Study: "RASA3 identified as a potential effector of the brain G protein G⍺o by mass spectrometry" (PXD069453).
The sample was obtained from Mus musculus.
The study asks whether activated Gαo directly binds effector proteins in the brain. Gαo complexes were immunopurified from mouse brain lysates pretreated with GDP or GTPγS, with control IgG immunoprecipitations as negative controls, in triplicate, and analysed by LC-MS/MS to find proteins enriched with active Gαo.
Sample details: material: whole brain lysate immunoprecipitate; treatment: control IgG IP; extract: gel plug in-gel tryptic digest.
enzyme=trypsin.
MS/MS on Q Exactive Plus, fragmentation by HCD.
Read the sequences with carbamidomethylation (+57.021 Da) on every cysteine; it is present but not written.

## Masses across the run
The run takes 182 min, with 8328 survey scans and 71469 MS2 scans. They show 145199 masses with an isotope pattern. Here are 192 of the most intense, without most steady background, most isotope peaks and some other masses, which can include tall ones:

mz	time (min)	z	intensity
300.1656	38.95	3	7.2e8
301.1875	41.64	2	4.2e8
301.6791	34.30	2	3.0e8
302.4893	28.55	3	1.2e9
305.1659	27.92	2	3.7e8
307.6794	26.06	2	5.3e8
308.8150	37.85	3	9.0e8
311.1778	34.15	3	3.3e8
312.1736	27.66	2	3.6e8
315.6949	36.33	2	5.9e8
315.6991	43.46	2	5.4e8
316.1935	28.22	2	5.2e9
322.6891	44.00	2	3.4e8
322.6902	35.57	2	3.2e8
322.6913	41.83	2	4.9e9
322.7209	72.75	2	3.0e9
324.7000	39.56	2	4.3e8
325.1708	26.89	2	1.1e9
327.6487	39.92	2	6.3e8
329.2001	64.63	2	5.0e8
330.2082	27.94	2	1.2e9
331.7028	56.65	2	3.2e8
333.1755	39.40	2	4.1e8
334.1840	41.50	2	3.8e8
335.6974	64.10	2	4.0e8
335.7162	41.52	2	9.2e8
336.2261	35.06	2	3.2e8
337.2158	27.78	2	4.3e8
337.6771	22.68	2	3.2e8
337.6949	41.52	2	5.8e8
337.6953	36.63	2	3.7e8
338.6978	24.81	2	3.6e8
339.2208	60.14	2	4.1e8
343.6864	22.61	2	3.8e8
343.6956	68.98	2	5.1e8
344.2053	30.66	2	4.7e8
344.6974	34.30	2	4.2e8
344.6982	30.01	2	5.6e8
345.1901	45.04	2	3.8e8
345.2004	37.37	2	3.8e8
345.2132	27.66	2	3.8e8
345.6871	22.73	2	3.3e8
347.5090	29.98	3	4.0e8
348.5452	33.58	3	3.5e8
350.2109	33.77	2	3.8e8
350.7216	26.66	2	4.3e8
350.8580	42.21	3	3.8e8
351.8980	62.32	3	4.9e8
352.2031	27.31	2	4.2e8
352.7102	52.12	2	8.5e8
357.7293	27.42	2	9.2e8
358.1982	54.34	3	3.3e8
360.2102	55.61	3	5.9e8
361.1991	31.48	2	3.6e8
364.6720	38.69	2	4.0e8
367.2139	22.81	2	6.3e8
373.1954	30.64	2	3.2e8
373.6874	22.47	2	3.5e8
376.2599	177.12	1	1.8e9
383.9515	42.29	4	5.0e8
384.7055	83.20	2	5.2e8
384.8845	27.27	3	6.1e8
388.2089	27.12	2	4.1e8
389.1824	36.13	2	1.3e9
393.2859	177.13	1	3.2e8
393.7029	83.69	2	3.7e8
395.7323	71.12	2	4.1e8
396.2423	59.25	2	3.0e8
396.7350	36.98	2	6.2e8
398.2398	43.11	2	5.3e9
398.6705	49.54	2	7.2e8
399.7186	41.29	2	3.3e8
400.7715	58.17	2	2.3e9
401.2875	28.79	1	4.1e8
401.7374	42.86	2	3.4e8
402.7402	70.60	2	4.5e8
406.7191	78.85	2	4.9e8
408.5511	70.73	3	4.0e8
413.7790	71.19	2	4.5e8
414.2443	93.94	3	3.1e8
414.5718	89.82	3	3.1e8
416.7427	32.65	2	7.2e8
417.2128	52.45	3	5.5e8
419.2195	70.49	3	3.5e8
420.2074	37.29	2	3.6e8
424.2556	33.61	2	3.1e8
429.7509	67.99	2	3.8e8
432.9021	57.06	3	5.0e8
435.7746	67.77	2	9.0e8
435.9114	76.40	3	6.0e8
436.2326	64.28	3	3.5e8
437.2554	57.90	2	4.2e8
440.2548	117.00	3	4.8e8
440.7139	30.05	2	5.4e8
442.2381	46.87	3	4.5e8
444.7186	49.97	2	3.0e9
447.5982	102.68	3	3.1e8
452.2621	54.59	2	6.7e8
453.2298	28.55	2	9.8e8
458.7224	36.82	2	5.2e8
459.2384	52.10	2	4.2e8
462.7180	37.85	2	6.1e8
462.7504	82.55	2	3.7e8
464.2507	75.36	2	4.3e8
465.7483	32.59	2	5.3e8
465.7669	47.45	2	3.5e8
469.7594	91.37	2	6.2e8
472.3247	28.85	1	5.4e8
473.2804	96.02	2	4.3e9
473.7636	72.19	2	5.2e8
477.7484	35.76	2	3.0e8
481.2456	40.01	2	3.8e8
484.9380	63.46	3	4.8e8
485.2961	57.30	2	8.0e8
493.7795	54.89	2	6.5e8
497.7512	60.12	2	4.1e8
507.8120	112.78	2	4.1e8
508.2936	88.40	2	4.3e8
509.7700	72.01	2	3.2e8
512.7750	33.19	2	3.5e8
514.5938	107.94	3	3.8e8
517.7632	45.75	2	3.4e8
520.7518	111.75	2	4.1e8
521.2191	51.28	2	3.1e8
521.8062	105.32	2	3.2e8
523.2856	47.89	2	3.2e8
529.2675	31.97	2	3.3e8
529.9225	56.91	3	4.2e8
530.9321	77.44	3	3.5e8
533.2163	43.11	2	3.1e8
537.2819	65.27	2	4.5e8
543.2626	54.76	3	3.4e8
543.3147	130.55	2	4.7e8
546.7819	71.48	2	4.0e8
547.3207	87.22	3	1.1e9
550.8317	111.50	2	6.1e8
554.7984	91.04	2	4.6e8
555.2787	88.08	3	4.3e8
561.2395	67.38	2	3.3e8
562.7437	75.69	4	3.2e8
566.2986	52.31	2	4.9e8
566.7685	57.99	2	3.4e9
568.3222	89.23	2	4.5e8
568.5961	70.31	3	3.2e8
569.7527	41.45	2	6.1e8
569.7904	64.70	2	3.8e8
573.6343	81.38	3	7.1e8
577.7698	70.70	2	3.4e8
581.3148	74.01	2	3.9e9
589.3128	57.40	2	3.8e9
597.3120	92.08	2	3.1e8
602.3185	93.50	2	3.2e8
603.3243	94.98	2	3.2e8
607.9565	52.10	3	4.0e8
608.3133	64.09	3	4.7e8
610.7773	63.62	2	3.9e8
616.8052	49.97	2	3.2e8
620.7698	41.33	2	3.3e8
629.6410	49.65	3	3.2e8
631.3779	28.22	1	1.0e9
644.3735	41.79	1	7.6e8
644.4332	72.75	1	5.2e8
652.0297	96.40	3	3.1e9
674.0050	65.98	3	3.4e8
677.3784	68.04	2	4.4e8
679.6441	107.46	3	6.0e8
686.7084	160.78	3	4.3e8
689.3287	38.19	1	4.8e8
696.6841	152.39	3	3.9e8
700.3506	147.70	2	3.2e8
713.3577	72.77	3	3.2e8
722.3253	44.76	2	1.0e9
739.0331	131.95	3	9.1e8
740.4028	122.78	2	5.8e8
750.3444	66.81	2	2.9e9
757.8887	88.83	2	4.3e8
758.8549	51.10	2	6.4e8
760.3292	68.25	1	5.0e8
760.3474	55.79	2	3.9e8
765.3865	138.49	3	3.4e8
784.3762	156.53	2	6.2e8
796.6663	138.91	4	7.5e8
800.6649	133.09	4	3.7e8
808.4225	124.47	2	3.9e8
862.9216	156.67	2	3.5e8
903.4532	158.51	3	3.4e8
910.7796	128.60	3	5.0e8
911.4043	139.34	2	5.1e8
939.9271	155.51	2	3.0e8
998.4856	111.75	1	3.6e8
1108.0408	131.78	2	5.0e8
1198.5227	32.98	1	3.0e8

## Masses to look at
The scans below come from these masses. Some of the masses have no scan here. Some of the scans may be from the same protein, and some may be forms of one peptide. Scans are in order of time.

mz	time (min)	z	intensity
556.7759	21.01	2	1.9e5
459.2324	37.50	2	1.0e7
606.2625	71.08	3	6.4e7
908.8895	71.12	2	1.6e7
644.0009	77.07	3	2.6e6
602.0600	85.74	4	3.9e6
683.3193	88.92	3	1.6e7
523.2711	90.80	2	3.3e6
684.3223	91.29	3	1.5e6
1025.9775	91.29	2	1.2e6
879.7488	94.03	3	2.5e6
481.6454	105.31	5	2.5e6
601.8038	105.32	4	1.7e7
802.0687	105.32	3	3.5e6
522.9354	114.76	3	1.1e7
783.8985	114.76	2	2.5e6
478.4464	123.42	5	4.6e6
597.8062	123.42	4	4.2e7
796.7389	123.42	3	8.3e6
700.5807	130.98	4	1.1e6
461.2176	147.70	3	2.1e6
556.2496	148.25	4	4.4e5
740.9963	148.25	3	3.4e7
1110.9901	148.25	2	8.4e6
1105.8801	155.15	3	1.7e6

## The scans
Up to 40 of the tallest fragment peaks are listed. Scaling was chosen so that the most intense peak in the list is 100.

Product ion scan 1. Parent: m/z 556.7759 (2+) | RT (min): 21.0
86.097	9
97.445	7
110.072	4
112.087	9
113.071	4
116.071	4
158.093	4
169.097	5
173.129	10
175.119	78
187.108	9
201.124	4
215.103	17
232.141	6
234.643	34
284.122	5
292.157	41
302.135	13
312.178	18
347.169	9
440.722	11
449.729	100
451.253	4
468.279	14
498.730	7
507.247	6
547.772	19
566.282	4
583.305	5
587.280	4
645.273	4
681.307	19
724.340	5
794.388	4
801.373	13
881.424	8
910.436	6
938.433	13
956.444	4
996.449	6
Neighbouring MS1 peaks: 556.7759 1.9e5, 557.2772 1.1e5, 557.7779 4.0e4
Likeliest peptide: VDSIDDRHR, 99%
Protein: Spectrin beta chain, non-erythrocytic 1 (Sptbn1, Q62261)
Annotated peaks:
- 449.729: y(7)++
- 175.119: y(1)
- 292.157: y(4)++
- 681.307: y(5)-NH3
- 547.772: prec-H2O++
- 312.178: y(2)
- 215.103: b(2)
- 468.279: y(3)
- 801.373: b(7)
- 938.433: b(8)
- 302.135: b(3)
- 440.722: y(7)-H2O++
- 173.129: internal SI-CO
- 187.108: a(2)
- 112.087: imm(R-NH3)
- 86.097: imm(L/I)
- 881.424: y(7)-NH3
- 498.730: y(8)-NH3++
- 996.449: y(8)-NH3
- 910.436: a(8)
- 284.122: b(3)-H2O
- 583.305: y(4)
- 158.093: y(1)-NH3
- 794.388: y(6)-NH3
- 451.253: y(3)-NH3
- 566.282: y(4)-NH3
- 110.072: imm(H)
- 645.273: b(6)
- 201.124: internal SI

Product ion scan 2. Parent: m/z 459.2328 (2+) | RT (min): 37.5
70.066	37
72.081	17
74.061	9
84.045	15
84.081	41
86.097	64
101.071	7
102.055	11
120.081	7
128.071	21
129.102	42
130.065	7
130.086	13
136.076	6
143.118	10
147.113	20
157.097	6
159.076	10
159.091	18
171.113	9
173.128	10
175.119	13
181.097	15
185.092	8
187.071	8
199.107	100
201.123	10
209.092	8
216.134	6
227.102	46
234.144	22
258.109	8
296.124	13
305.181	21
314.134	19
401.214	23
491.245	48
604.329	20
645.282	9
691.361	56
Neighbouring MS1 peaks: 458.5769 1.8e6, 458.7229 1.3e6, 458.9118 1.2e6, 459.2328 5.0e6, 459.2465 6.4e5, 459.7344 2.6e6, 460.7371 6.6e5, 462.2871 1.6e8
Likeliest peptide: (+26)-EASLGEASK, 85%
Protein: Spectrin beta chain, non-erythrocytic 1 (Sptbn1, Q62261)
Annotated peaks:
- 199.107: a(2)
- 86.097: imm(L/I)
- 691.361: y(7)
- 491.245: y(5)
- 227.102: b(2)
- 129.102: y(1)-H2O
- 84.081: imm(K-NH3)
- 234.144: y(2)
- 128.071: a(1)
- 305.181: y(3)
- 604.329: y(6)
- 147.113: y(1)
- 314.134: b(3)
- 84.045: imm(E-H2O)
- 130.086: y(1)-NH3
- 296.124: b(3)-H2O
- 102.055: imm(E)
- 173.128: internal SL-CO
- 143.118: internal LG-CO
- 201.123: internal SL
- 159.076: internal AS
- 171.113: internal LG
- 209.092: b(2)-H2O
- 258.109: internal GEA
- 187.071: internal GE
- 216.134: y(2)-H2O

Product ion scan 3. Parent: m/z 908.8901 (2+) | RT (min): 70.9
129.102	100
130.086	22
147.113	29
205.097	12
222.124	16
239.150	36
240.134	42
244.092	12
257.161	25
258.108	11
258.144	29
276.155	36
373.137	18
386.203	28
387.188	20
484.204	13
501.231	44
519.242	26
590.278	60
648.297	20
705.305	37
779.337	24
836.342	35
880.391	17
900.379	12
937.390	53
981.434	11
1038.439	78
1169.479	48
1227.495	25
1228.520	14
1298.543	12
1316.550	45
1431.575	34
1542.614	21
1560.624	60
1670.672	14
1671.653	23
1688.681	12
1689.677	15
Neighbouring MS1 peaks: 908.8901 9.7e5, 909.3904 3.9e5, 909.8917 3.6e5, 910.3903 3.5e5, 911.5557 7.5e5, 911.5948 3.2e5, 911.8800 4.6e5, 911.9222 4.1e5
Likeliest peptide: KQEDFMTTMDANEEK, 99%
Protein: Spectrin beta chain, non-erythrocytic 1 (Sptbn1, Q62261)
Annotated peaks:
- 129.102: y(1)-H2O
- 1038.439: y(9)
- 590.278: y(5)
- 1560.624: y(13)
- 937.390: y(8)
- 1169.479: y(10)
- 1316.550: y(11)
- 501.231: b(4)
- 240.134: b(2)-NH3
- 705.305: y(6)
- 239.150: b(2)-H2O
- 276.155: y(2)
- 836.342: y(7)
- 1431.575: y(12)
- 147.113: y(1)
- 258.144: y(2)-H2O
- 386.203: b(3)
- 519.242: y(4)
- 1227.495: b(10)
- 257.161: b(2)
- 779.337: b(6)
- 1671.653: y(14)-NH3
- 130.086: y(1)-NH3
- 1542.614: y(13)-H2O
- 387.188: y(3)-H2O
- 648.297: b(5)
- 373.137: internal QED
- 880.391: b(7)
- 1689.677: y(14) isotope
- 1670.672: b(14)
- 484.204: b(4)-NH3
- 1298.543: b(11)
- 244.092: internal NE
- 1688.681: y(14)
- 900.379: prec-NH3++
- 258.108: internal QE
- 981.434: b(8)

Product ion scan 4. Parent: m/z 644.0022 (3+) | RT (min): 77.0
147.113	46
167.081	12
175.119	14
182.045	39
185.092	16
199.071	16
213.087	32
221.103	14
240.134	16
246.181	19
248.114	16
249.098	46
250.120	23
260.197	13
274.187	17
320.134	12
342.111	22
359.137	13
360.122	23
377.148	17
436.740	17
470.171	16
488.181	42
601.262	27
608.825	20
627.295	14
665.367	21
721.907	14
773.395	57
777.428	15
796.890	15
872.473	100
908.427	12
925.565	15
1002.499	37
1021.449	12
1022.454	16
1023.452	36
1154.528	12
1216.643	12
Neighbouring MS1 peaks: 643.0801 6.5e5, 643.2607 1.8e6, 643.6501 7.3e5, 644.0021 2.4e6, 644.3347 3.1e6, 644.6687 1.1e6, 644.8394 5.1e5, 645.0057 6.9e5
Likeliest peptide: (+26)-EGM(ox)QLISEKPETEAVVK, 90%
Protein: Spectrin beta chain, non-erythrocytic 1 (Sptbn1, Q62261)
Annotated peaks:
- 872.473: y(8)
- 147.113: y(1)
- 488.181: b(4)
- 213.087: b(2)
- 601.262: b(5)
- 360.122: b(3)
- 342.111: b(3)-H2O
- 665.367: y(12)++
- 608.825: y(11)++
- 246.181: y(2)
- 436.740: y(8)++
- 470.171: b(4)-H2O
- 185.092: a(2)
- 777.428: y(14)-NH3++
- 721.907: y(13)++
- 627.295: internal PETEAV
- 1216.643: y(11)

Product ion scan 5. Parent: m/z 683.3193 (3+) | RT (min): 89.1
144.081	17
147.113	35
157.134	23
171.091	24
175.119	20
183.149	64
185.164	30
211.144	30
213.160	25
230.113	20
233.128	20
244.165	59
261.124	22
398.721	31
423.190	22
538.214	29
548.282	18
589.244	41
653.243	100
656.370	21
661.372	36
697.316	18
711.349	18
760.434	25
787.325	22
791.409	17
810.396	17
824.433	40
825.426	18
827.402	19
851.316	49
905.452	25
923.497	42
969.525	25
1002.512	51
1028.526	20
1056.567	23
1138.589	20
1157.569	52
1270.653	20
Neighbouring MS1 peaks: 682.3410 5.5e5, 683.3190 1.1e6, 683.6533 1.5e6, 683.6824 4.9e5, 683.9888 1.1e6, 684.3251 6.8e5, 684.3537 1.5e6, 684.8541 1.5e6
Likeliest peptide: TQT(-h2o)AIASEDM(ox)PNTLTEAEK, 15% or TQTAIASE(-h2o)DM(ox)PNTLTEAEK, 10% or TQTAIAS(-h2o)EDM(ox)PNTLTEAEK, 5% or TQTAIASED(-h2o)M(ox)PNTLTEAEK, 5%
These differ only in where the modification sits.
Protein: Spectrin beta chain, non-erythrocytic 1 (Sptbn1, Q62261), if the peptide is right
Annotated peaks (best match):
- 1002.512: y(9)
- 147.113: y(1)
- 905.452: y(8)
- 230.113: b(2)
- 697.316: y(12)++
- 791.409: y(7)

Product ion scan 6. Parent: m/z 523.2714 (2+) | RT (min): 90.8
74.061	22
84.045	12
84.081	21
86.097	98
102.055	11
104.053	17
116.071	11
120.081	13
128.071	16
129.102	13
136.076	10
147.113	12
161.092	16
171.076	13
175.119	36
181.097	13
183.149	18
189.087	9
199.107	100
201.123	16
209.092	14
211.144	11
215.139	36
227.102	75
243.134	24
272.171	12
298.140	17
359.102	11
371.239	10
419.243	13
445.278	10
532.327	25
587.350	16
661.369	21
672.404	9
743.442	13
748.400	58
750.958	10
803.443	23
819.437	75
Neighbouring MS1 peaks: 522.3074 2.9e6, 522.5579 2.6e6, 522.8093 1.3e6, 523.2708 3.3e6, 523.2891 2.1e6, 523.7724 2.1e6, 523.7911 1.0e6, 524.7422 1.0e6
Likeliest peptide: (+26)-EAASELLMR, 75%
Protein: Spectrin beta chain, non-erythrocytic 1 (Sptbn1, Q62261), if the peptide is right
Annotated peaks:
- 199.107: a(2)
- 86.097: imm(L/I)
- 819.437: y(7)
- 227.102: b(2)
- 748.400: y(6)
- 175.119: y(1)
- 215.139: internal EL-CO
- 532.327: y(4)
- 243.134: internal EL
- 661.369: y(5)
- 104.053: imm(M)
- 298.140: b(3)
- 128.071: a(1)
- 209.092: b(2)-H2O
- 419.243: y(3)
- 84.045: imm(E-H2O)
- 102.055: imm(E)

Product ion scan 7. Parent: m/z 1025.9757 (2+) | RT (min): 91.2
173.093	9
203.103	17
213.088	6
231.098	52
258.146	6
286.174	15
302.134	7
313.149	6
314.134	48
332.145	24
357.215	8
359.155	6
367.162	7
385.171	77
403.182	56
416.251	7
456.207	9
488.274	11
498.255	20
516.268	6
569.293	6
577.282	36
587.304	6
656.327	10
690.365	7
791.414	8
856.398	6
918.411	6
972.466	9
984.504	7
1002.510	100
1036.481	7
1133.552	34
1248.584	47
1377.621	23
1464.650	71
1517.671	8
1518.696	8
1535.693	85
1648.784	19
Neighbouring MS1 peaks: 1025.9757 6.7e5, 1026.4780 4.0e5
Likeliest peptide: TQ(deam)TAIASEDMPNTLTEAEK, 98%
Protein: Spectrin beta chain, non-erythrocytic 1 (Sptbn1, Q62261)
Annotated peaks:
- 1002.510: y(9)
- 1535.693: y(14)
- 385.171: b(4)-H2O
- 1464.650: y(13)
- 403.182: b(4)
- 231.098: b(2)
- 314.134: b(3)-H2O
- 1248.584: y(11)
- 577.282: y(5)
- 1133.552: y(10)
- 332.145: b(3)
- 1377.621: y(12)
- 498.255: b(5)-H2O
- 1648.784: y(15)
- 203.103: a(2)
- 286.174: internal TAI
- 488.274: a(5)
- 656.327: b(7)-H2O
- 173.093: internal TA
- 357.215: internal TAIA
- 1517.671: y(14)-H2O
- 791.414: y(7)
- 302.134: internal Q(deam)TA
- 690.365: y(6)
- 984.504: y(9)-H2O
- 516.268: b(5)
- 313.149: internal PNT
- 258.146: y(2)-H2O
- 569.293: b(6)-H2O
- 213.088: b(2)-H2O
- 587.304: b(6)
- 918.411: b(9)

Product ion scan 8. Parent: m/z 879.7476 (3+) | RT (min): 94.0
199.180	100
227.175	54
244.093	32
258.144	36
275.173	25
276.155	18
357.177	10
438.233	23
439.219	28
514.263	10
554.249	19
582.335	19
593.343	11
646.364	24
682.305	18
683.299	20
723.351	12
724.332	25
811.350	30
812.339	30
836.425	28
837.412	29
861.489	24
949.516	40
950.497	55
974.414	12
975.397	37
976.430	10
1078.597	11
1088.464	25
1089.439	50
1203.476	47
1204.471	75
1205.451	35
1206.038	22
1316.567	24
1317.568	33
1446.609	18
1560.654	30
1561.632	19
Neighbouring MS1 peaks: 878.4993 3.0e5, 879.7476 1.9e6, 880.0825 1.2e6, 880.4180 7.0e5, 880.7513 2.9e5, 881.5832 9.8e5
Likeliest peptide: LLTQHENIKNEIDNYEEDYQ(deam)K, 40% or LLTQHENIKNEIDN(deam)YEEDYQK, 25% or LLTQHEN(deam)IKNEIDNYEEDYQK, 20% or LLTQHENIKN(deam)EIDNYEEDYQK, 10%
These differ only in where the modification sits.
Protein: Spectrin beta chain, non-erythrocytic 1 (Sptbn1, Q62261)
Annotated peaks (best match):
- 199.180: a(2)
- 1204.471: y(9)
- 227.175: b(2)
- 1089.439: y(8)
- 949.516: b(8)
- 975.397: y(7)
- 258.144: y(2)-H2O
- 1317.568: y(10)
- 244.093: internal EN
- 1560.654: y(12)
- 812.339: y(6)
- 836.425: b(7)
- 439.219: y(3)
- 1206.038: y(19)++
- 683.299: y(5)
- 554.249: y(4)
- 1446.609: y(11)
- 276.155: y(2)
- 593.343: b(5)
- 357.177: internal ENI

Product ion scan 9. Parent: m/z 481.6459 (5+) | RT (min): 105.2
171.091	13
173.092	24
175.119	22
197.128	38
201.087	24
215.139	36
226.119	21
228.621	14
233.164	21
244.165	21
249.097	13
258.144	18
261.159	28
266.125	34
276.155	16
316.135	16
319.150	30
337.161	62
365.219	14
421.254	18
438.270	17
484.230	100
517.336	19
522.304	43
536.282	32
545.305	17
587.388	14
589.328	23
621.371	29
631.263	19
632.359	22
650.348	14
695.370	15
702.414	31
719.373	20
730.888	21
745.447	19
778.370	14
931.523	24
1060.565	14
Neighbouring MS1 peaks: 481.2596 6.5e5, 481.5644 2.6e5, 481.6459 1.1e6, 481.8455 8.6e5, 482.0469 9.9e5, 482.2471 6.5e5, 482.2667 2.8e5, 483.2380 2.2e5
Likeliest peptide: HQAFM(ox)AELASNKEWLDKIEK, 99%
Protein: Spectrin beta chain, non-erythrocytic 1 (Sptbn1, Q62261)
Annotated peaks:
- 484.230: b(4)
- 337.161: b(3)
- 266.125: b(2)
- 319.150: b(3)-H2O
- 201.087: internal AE
- 931.523: y(7)
- 173.092: internal AE-CO
- 632.359: y(5)
- 730.888: y(12)++
- 517.336: y(4)
- 631.263: b(5)
- 745.447: y(6)
- 258.144: y(2)-H2O
- 276.155: y(2)
- 316.135: b(5)++
- 695.370: y(11)++
- 1060.565: y(8)
- 249.097: b(2)-NH3

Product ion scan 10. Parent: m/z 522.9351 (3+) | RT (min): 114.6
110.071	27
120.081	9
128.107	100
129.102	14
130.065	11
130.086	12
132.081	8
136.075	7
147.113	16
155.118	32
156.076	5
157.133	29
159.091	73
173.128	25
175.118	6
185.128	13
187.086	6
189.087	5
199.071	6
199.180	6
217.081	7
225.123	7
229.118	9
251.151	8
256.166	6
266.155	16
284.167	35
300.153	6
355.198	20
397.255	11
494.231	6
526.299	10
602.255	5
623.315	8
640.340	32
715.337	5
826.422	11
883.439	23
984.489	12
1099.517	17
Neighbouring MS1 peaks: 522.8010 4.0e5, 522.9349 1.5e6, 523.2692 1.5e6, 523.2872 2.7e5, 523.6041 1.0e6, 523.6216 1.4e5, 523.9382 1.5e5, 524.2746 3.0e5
Likeliest peptide: (ac)-LQALDTGWNELHK, 85%
Protein: Spectrin beta chain, non-erythrocytic 1 (Sptbn1, Q62261)
Annotated peaks:
- 128.107: a(1)
- 159.091: imm(W)
- 640.340: y(5)
- 157.133: internal AL-CO
- 110.071: imm(H)
- 883.439: y(7)
- 355.198: b(3)
- 1099.517: y(9)
- 147.113: y(1)
- 129.102: y(1)-H2O
- 185.128: internal AL
- 984.489: y(8)
- 130.086: y(1)-NH3
- 397.255: y(3)
- 826.422: y(6)
- 526.299: y(4)
- 229.118: internal LD
- 251.151: internal LH
- 623.315: y(5)-NH3
- 217.081: internal DT
- 300.153: internal ALD
- 256.166: a(2)
- 199.071: internal DT-H2O
- 189.087: internal DT-CO

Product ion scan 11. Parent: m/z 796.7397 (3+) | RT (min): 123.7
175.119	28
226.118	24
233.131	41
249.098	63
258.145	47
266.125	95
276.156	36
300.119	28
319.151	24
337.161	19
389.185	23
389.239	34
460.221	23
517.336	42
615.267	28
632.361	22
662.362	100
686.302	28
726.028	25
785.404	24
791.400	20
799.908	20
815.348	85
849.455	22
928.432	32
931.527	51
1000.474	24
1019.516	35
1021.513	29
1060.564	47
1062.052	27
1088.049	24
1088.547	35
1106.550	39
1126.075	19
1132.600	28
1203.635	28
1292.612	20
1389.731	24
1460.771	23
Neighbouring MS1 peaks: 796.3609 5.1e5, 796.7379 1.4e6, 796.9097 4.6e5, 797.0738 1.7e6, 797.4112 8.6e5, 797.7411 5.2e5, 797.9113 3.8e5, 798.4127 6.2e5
Compared with scan 9, the neutral mass is about 16.00 Da lighter. Recurring here: that scan's b(2), b(3), y(2), y(4), y(5), y(7) and y(8). Moved by the same mass: scan 9's b(5) to 615.267.
Likeliest peptide: HQAFMAELASNKEWLDKIEK, 99%
Protein: Spectrin beta chain, non-erythrocytic 1 (Sptbn1, Q62261)
Annotated peaks:
- 266.125: b(2)
- 815.348: b(7)
- 249.098: b(2)-NH3
- 931.527: y(7)
- 1060.564: y(8)
- 258.145: y(2)-H2O
- 517.336: y(4)
- 276.156: y(2)
- 389.239: y(3)
- 928.432: b(8)
- 686.302: b(6)
- 615.267: b(5)
- 1062.052: y(18)++
- 319.151: b(3)-H2O
- 1389.731: y(11)
- 1000.474: b(17)++
- 1460.771: y(12)
- 632.361: y(5)
- 1126.075: y(19)++
- 337.161: b(3)

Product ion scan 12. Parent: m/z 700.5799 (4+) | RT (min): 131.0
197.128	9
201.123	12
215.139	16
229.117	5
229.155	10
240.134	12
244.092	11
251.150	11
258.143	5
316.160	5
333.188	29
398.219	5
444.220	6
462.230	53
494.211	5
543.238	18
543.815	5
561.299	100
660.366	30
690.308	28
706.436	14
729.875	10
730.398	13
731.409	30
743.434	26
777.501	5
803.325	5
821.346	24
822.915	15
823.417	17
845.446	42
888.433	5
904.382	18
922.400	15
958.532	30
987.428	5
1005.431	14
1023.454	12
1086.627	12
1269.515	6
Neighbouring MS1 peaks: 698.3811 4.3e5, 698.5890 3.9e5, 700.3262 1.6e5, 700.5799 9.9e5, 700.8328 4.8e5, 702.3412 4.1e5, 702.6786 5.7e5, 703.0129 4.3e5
Likeliest peptide: unassigned

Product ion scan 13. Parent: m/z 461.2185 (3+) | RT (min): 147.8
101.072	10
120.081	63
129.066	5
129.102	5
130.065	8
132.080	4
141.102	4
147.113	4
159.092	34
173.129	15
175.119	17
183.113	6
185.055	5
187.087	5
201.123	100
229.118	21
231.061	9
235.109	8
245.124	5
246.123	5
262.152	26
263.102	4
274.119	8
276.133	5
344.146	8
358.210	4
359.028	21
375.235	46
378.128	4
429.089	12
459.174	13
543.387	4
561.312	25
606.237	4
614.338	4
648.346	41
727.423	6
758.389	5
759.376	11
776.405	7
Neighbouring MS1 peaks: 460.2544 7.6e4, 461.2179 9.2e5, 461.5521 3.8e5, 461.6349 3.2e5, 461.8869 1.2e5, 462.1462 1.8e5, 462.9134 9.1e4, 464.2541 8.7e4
Likeliest peptide: DLDDFQSWLSR, 99%
Protein: Spectrin beta chain, non-erythrocytic 1 (Sptbn1, Q62261)
Annotated peaks:
- 201.123: a(2)
- 120.081: imm(F)
- 375.235: y(3)
- 648.346: y(5)
- 159.092: imm(W)
- 262.152: y(2)
- 561.312: y(4)
- 229.118: b(2)
- 175.119: y(1)
- 459.174: b(4)
- 759.376: y(6)-NH3
- 101.072: imm(Q)
- 231.061: internal DD
- 274.119: internal SW
- 344.146: b(3)
- 235.109: internal DF-CO
- 776.405: y(6)
- 245.124: y(2)-NH3
- 246.123: internal SW-CO
- 758.389: y(6)-H2O
- 276.133: internal FQ
- 358.210: y(3)-NH3
- 606.237: b(5)
- 263.102: internal DF
- 378.128: internal DDF

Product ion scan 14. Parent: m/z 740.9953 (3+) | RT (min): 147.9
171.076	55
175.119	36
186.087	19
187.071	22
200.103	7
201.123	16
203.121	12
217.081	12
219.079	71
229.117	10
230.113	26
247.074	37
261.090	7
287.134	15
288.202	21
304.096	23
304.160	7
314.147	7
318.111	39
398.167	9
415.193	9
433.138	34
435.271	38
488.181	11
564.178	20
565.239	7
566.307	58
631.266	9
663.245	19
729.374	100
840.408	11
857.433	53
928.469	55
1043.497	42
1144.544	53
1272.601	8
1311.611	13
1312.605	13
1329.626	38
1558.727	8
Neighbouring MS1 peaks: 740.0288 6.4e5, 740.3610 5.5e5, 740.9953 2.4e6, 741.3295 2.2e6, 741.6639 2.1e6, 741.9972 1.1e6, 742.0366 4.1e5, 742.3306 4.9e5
Likeliest peptide: DMGEMVTQGQTDAQYMFLR, 99%
Protein: Spectrin beta chain, non-erythrocytic 1 (Sptbn1, Q62261)
Annotated peaks:
- 729.374: y(5)
- 219.079: a(2)
- 566.307: y(4)
- 928.469: y(7)
- 857.433: y(6)
- 1144.544: y(9)
- 1043.497: y(8)
- 318.111: internal MGE
- 1329.626: y(11)
- 435.271: y(3)
- 247.074: b(2)
- 175.119: y(1)
- 433.138: b(4)
- 230.113: internal TQ
- 304.096: b(3)
- 187.071: internal GE
- 288.202: y(2)
- 564.178: b(5)
- 663.245: b(6)
- 186.087: internal QG
- 201.123: internal VT
- 287.134: internal TQG
- 1312.605: y(11)-NH3
- 1311.611: y(11)-H2O
- 217.081: internal TD
- 840.408: y(6)-NH3
- 415.193: internal TQGQ
- 1558.727: y(13)
- 1272.601: y(10)
- 314.147: internal QGQ
- 261.090: internal EM
- 200.103: internal AQ

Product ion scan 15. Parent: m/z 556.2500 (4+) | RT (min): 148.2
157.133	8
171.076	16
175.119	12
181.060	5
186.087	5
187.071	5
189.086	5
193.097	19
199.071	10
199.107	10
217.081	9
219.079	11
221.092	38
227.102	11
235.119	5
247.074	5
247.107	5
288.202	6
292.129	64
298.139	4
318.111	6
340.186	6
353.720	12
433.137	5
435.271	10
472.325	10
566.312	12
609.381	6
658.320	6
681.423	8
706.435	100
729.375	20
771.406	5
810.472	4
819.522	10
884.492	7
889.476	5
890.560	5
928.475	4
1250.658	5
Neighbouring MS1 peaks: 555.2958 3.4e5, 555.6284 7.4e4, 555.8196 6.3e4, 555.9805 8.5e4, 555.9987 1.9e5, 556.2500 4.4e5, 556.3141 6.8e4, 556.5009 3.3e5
Likeliest peptide: DMGEMVTQGQTDAQYMFLR selected as M+1, 90%
Protein: Spectrin beta chain, non-erythrocytic 1 (Sptbn1, Q62261)
Annotated peaks:
- 729.375: y(5)
- 566.312: y(4)
- 175.119: y(1)
- 219.079: a(2)
- 435.271: y(3)
- 288.202: y(2)
- 247.074: b(2)
- 433.137: b(4)
- 928.475: y(7)

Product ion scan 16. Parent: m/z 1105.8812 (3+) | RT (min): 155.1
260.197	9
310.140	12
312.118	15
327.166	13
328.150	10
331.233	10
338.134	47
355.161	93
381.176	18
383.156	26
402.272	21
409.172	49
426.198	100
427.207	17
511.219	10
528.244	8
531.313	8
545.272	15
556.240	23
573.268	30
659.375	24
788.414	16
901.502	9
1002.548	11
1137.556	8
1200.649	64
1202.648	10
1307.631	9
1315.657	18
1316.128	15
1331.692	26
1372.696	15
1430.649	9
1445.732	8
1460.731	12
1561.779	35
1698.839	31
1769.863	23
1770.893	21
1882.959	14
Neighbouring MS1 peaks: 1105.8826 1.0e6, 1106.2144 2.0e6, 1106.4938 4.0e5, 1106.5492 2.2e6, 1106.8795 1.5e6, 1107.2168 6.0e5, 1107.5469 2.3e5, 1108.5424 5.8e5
Likeliest peptide: (+26)-QAEAFLNNQEYVLAHTEMPTTLEGAEAAIK, 75%
Protein: Spectrin beta chain, non-erythrocytic 1 (Sptbn1, Q62261), if the peptide is right
Annotated peaks:
- 426.198: b(4)
- 355.161: b(3)
- 1200.649: y(12)
- 409.172: b(4)-NH3
- 338.134: b(3)-NH3
- 1561.779: y(15)
- 1698.839: y(16)
- 573.268: b(5)
- 1331.692: y(13)
- 659.375: y(7)
- 1769.863: y(17)
- 556.240: b(5)-NH3
- 402.272: y(4)
- 1315.657: y(24)++
- 788.414: y(8)
- 545.272: a(5)
- 1882.959: y(18)
- 327.166: a(3)
- 1460.731: y(14)
- 1002.548: y(10)
- 331.233: y(3)
- 260.197: y(2)
- 901.502: y(9)
- 531.313: y(5)
- 1445.732: y(26)++

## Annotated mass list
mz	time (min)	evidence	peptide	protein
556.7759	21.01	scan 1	VDSIDDRHR	Sptbn1
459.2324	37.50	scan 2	(+26)-EASLGEASK	Sptbn1
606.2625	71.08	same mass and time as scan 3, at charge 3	KQEDFMTTMDANEEK	Sptbn1
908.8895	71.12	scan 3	KQEDFMTTMDANEEK	Sptbn1
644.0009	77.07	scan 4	(+26)-EGM(ox)QLISEKPETEAVVK	Sptbn1
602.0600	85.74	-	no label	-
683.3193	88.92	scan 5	TQT(-h2o)AIASEDM(ox)PNTLTEAEK (only a guess)	Sptbn1, if the peptide is right
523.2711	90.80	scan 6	(+26)-EAASELLMR (uncertain)	Sptbn1, if the peptide is right
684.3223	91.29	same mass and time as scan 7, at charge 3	TQ(deam)TAIASEDMPNTLTEAEK	Sptbn1
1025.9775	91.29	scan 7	TQ(deam)TAIASEDMPNTLTEAEK	Sptbn1
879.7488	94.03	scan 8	LLTQHENIKNEIDNYEEDYQ(deam)K (site uncertain)	Sptbn1
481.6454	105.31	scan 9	HQAFM(ox)AELASNKEWLDKIEK	Sptbn1
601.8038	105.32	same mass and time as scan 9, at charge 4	HQAFM(ox)AELASNKEWLDKIEK	Sptbn1
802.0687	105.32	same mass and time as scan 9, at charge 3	HQAFM(ox)AELASNKEWLDKIEK	Sptbn1
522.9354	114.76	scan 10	(ac)-LQALDTGWNELHK	Sptbn1
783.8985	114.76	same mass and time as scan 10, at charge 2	(ac)-LQALDTGWNELHK	Sptbn1
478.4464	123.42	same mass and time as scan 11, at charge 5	HQAFMAELASNKEWLDKIEK	Sptbn1
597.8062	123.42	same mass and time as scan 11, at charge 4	HQAFMAELASNKEWLDKIEK	Sptbn1
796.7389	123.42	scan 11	HQAFMAELASNKEWLDKIEK	Sptbn1
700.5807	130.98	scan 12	no label	-
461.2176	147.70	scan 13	DLDDFQSWLSR	Sptbn1
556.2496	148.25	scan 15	DMGEMVTQGQTDAQYMFLR selected as M+1	Sptbn1
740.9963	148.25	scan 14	DMGEMVTQGQTDAQYMFLR	Sptbn1
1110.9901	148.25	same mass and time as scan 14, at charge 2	DMGEMVTQGQTDAQYMFLR	Sptbn1
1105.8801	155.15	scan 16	(+26)-QAEAFLNNQEYVLAHTEMPTTLEGAEAAIK (uncertain)	Sptbn1, if the peptide is right

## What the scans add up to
- Scans 1, 2, 3, 4, 7, 8, 9, 10, 11, 13, 14 and 15: 10 peptides of Spectrin beta chain, non-erythrocytic 1 (Sptbn1, Q62261). These scans cover residues 1055-1063, 1070-1120, 1123-1141, 1144-1156, 1210-1224, 1250-1258 and 1316-1352 of its 2363 residues. Scans 5, 6 and 16 may belong here too.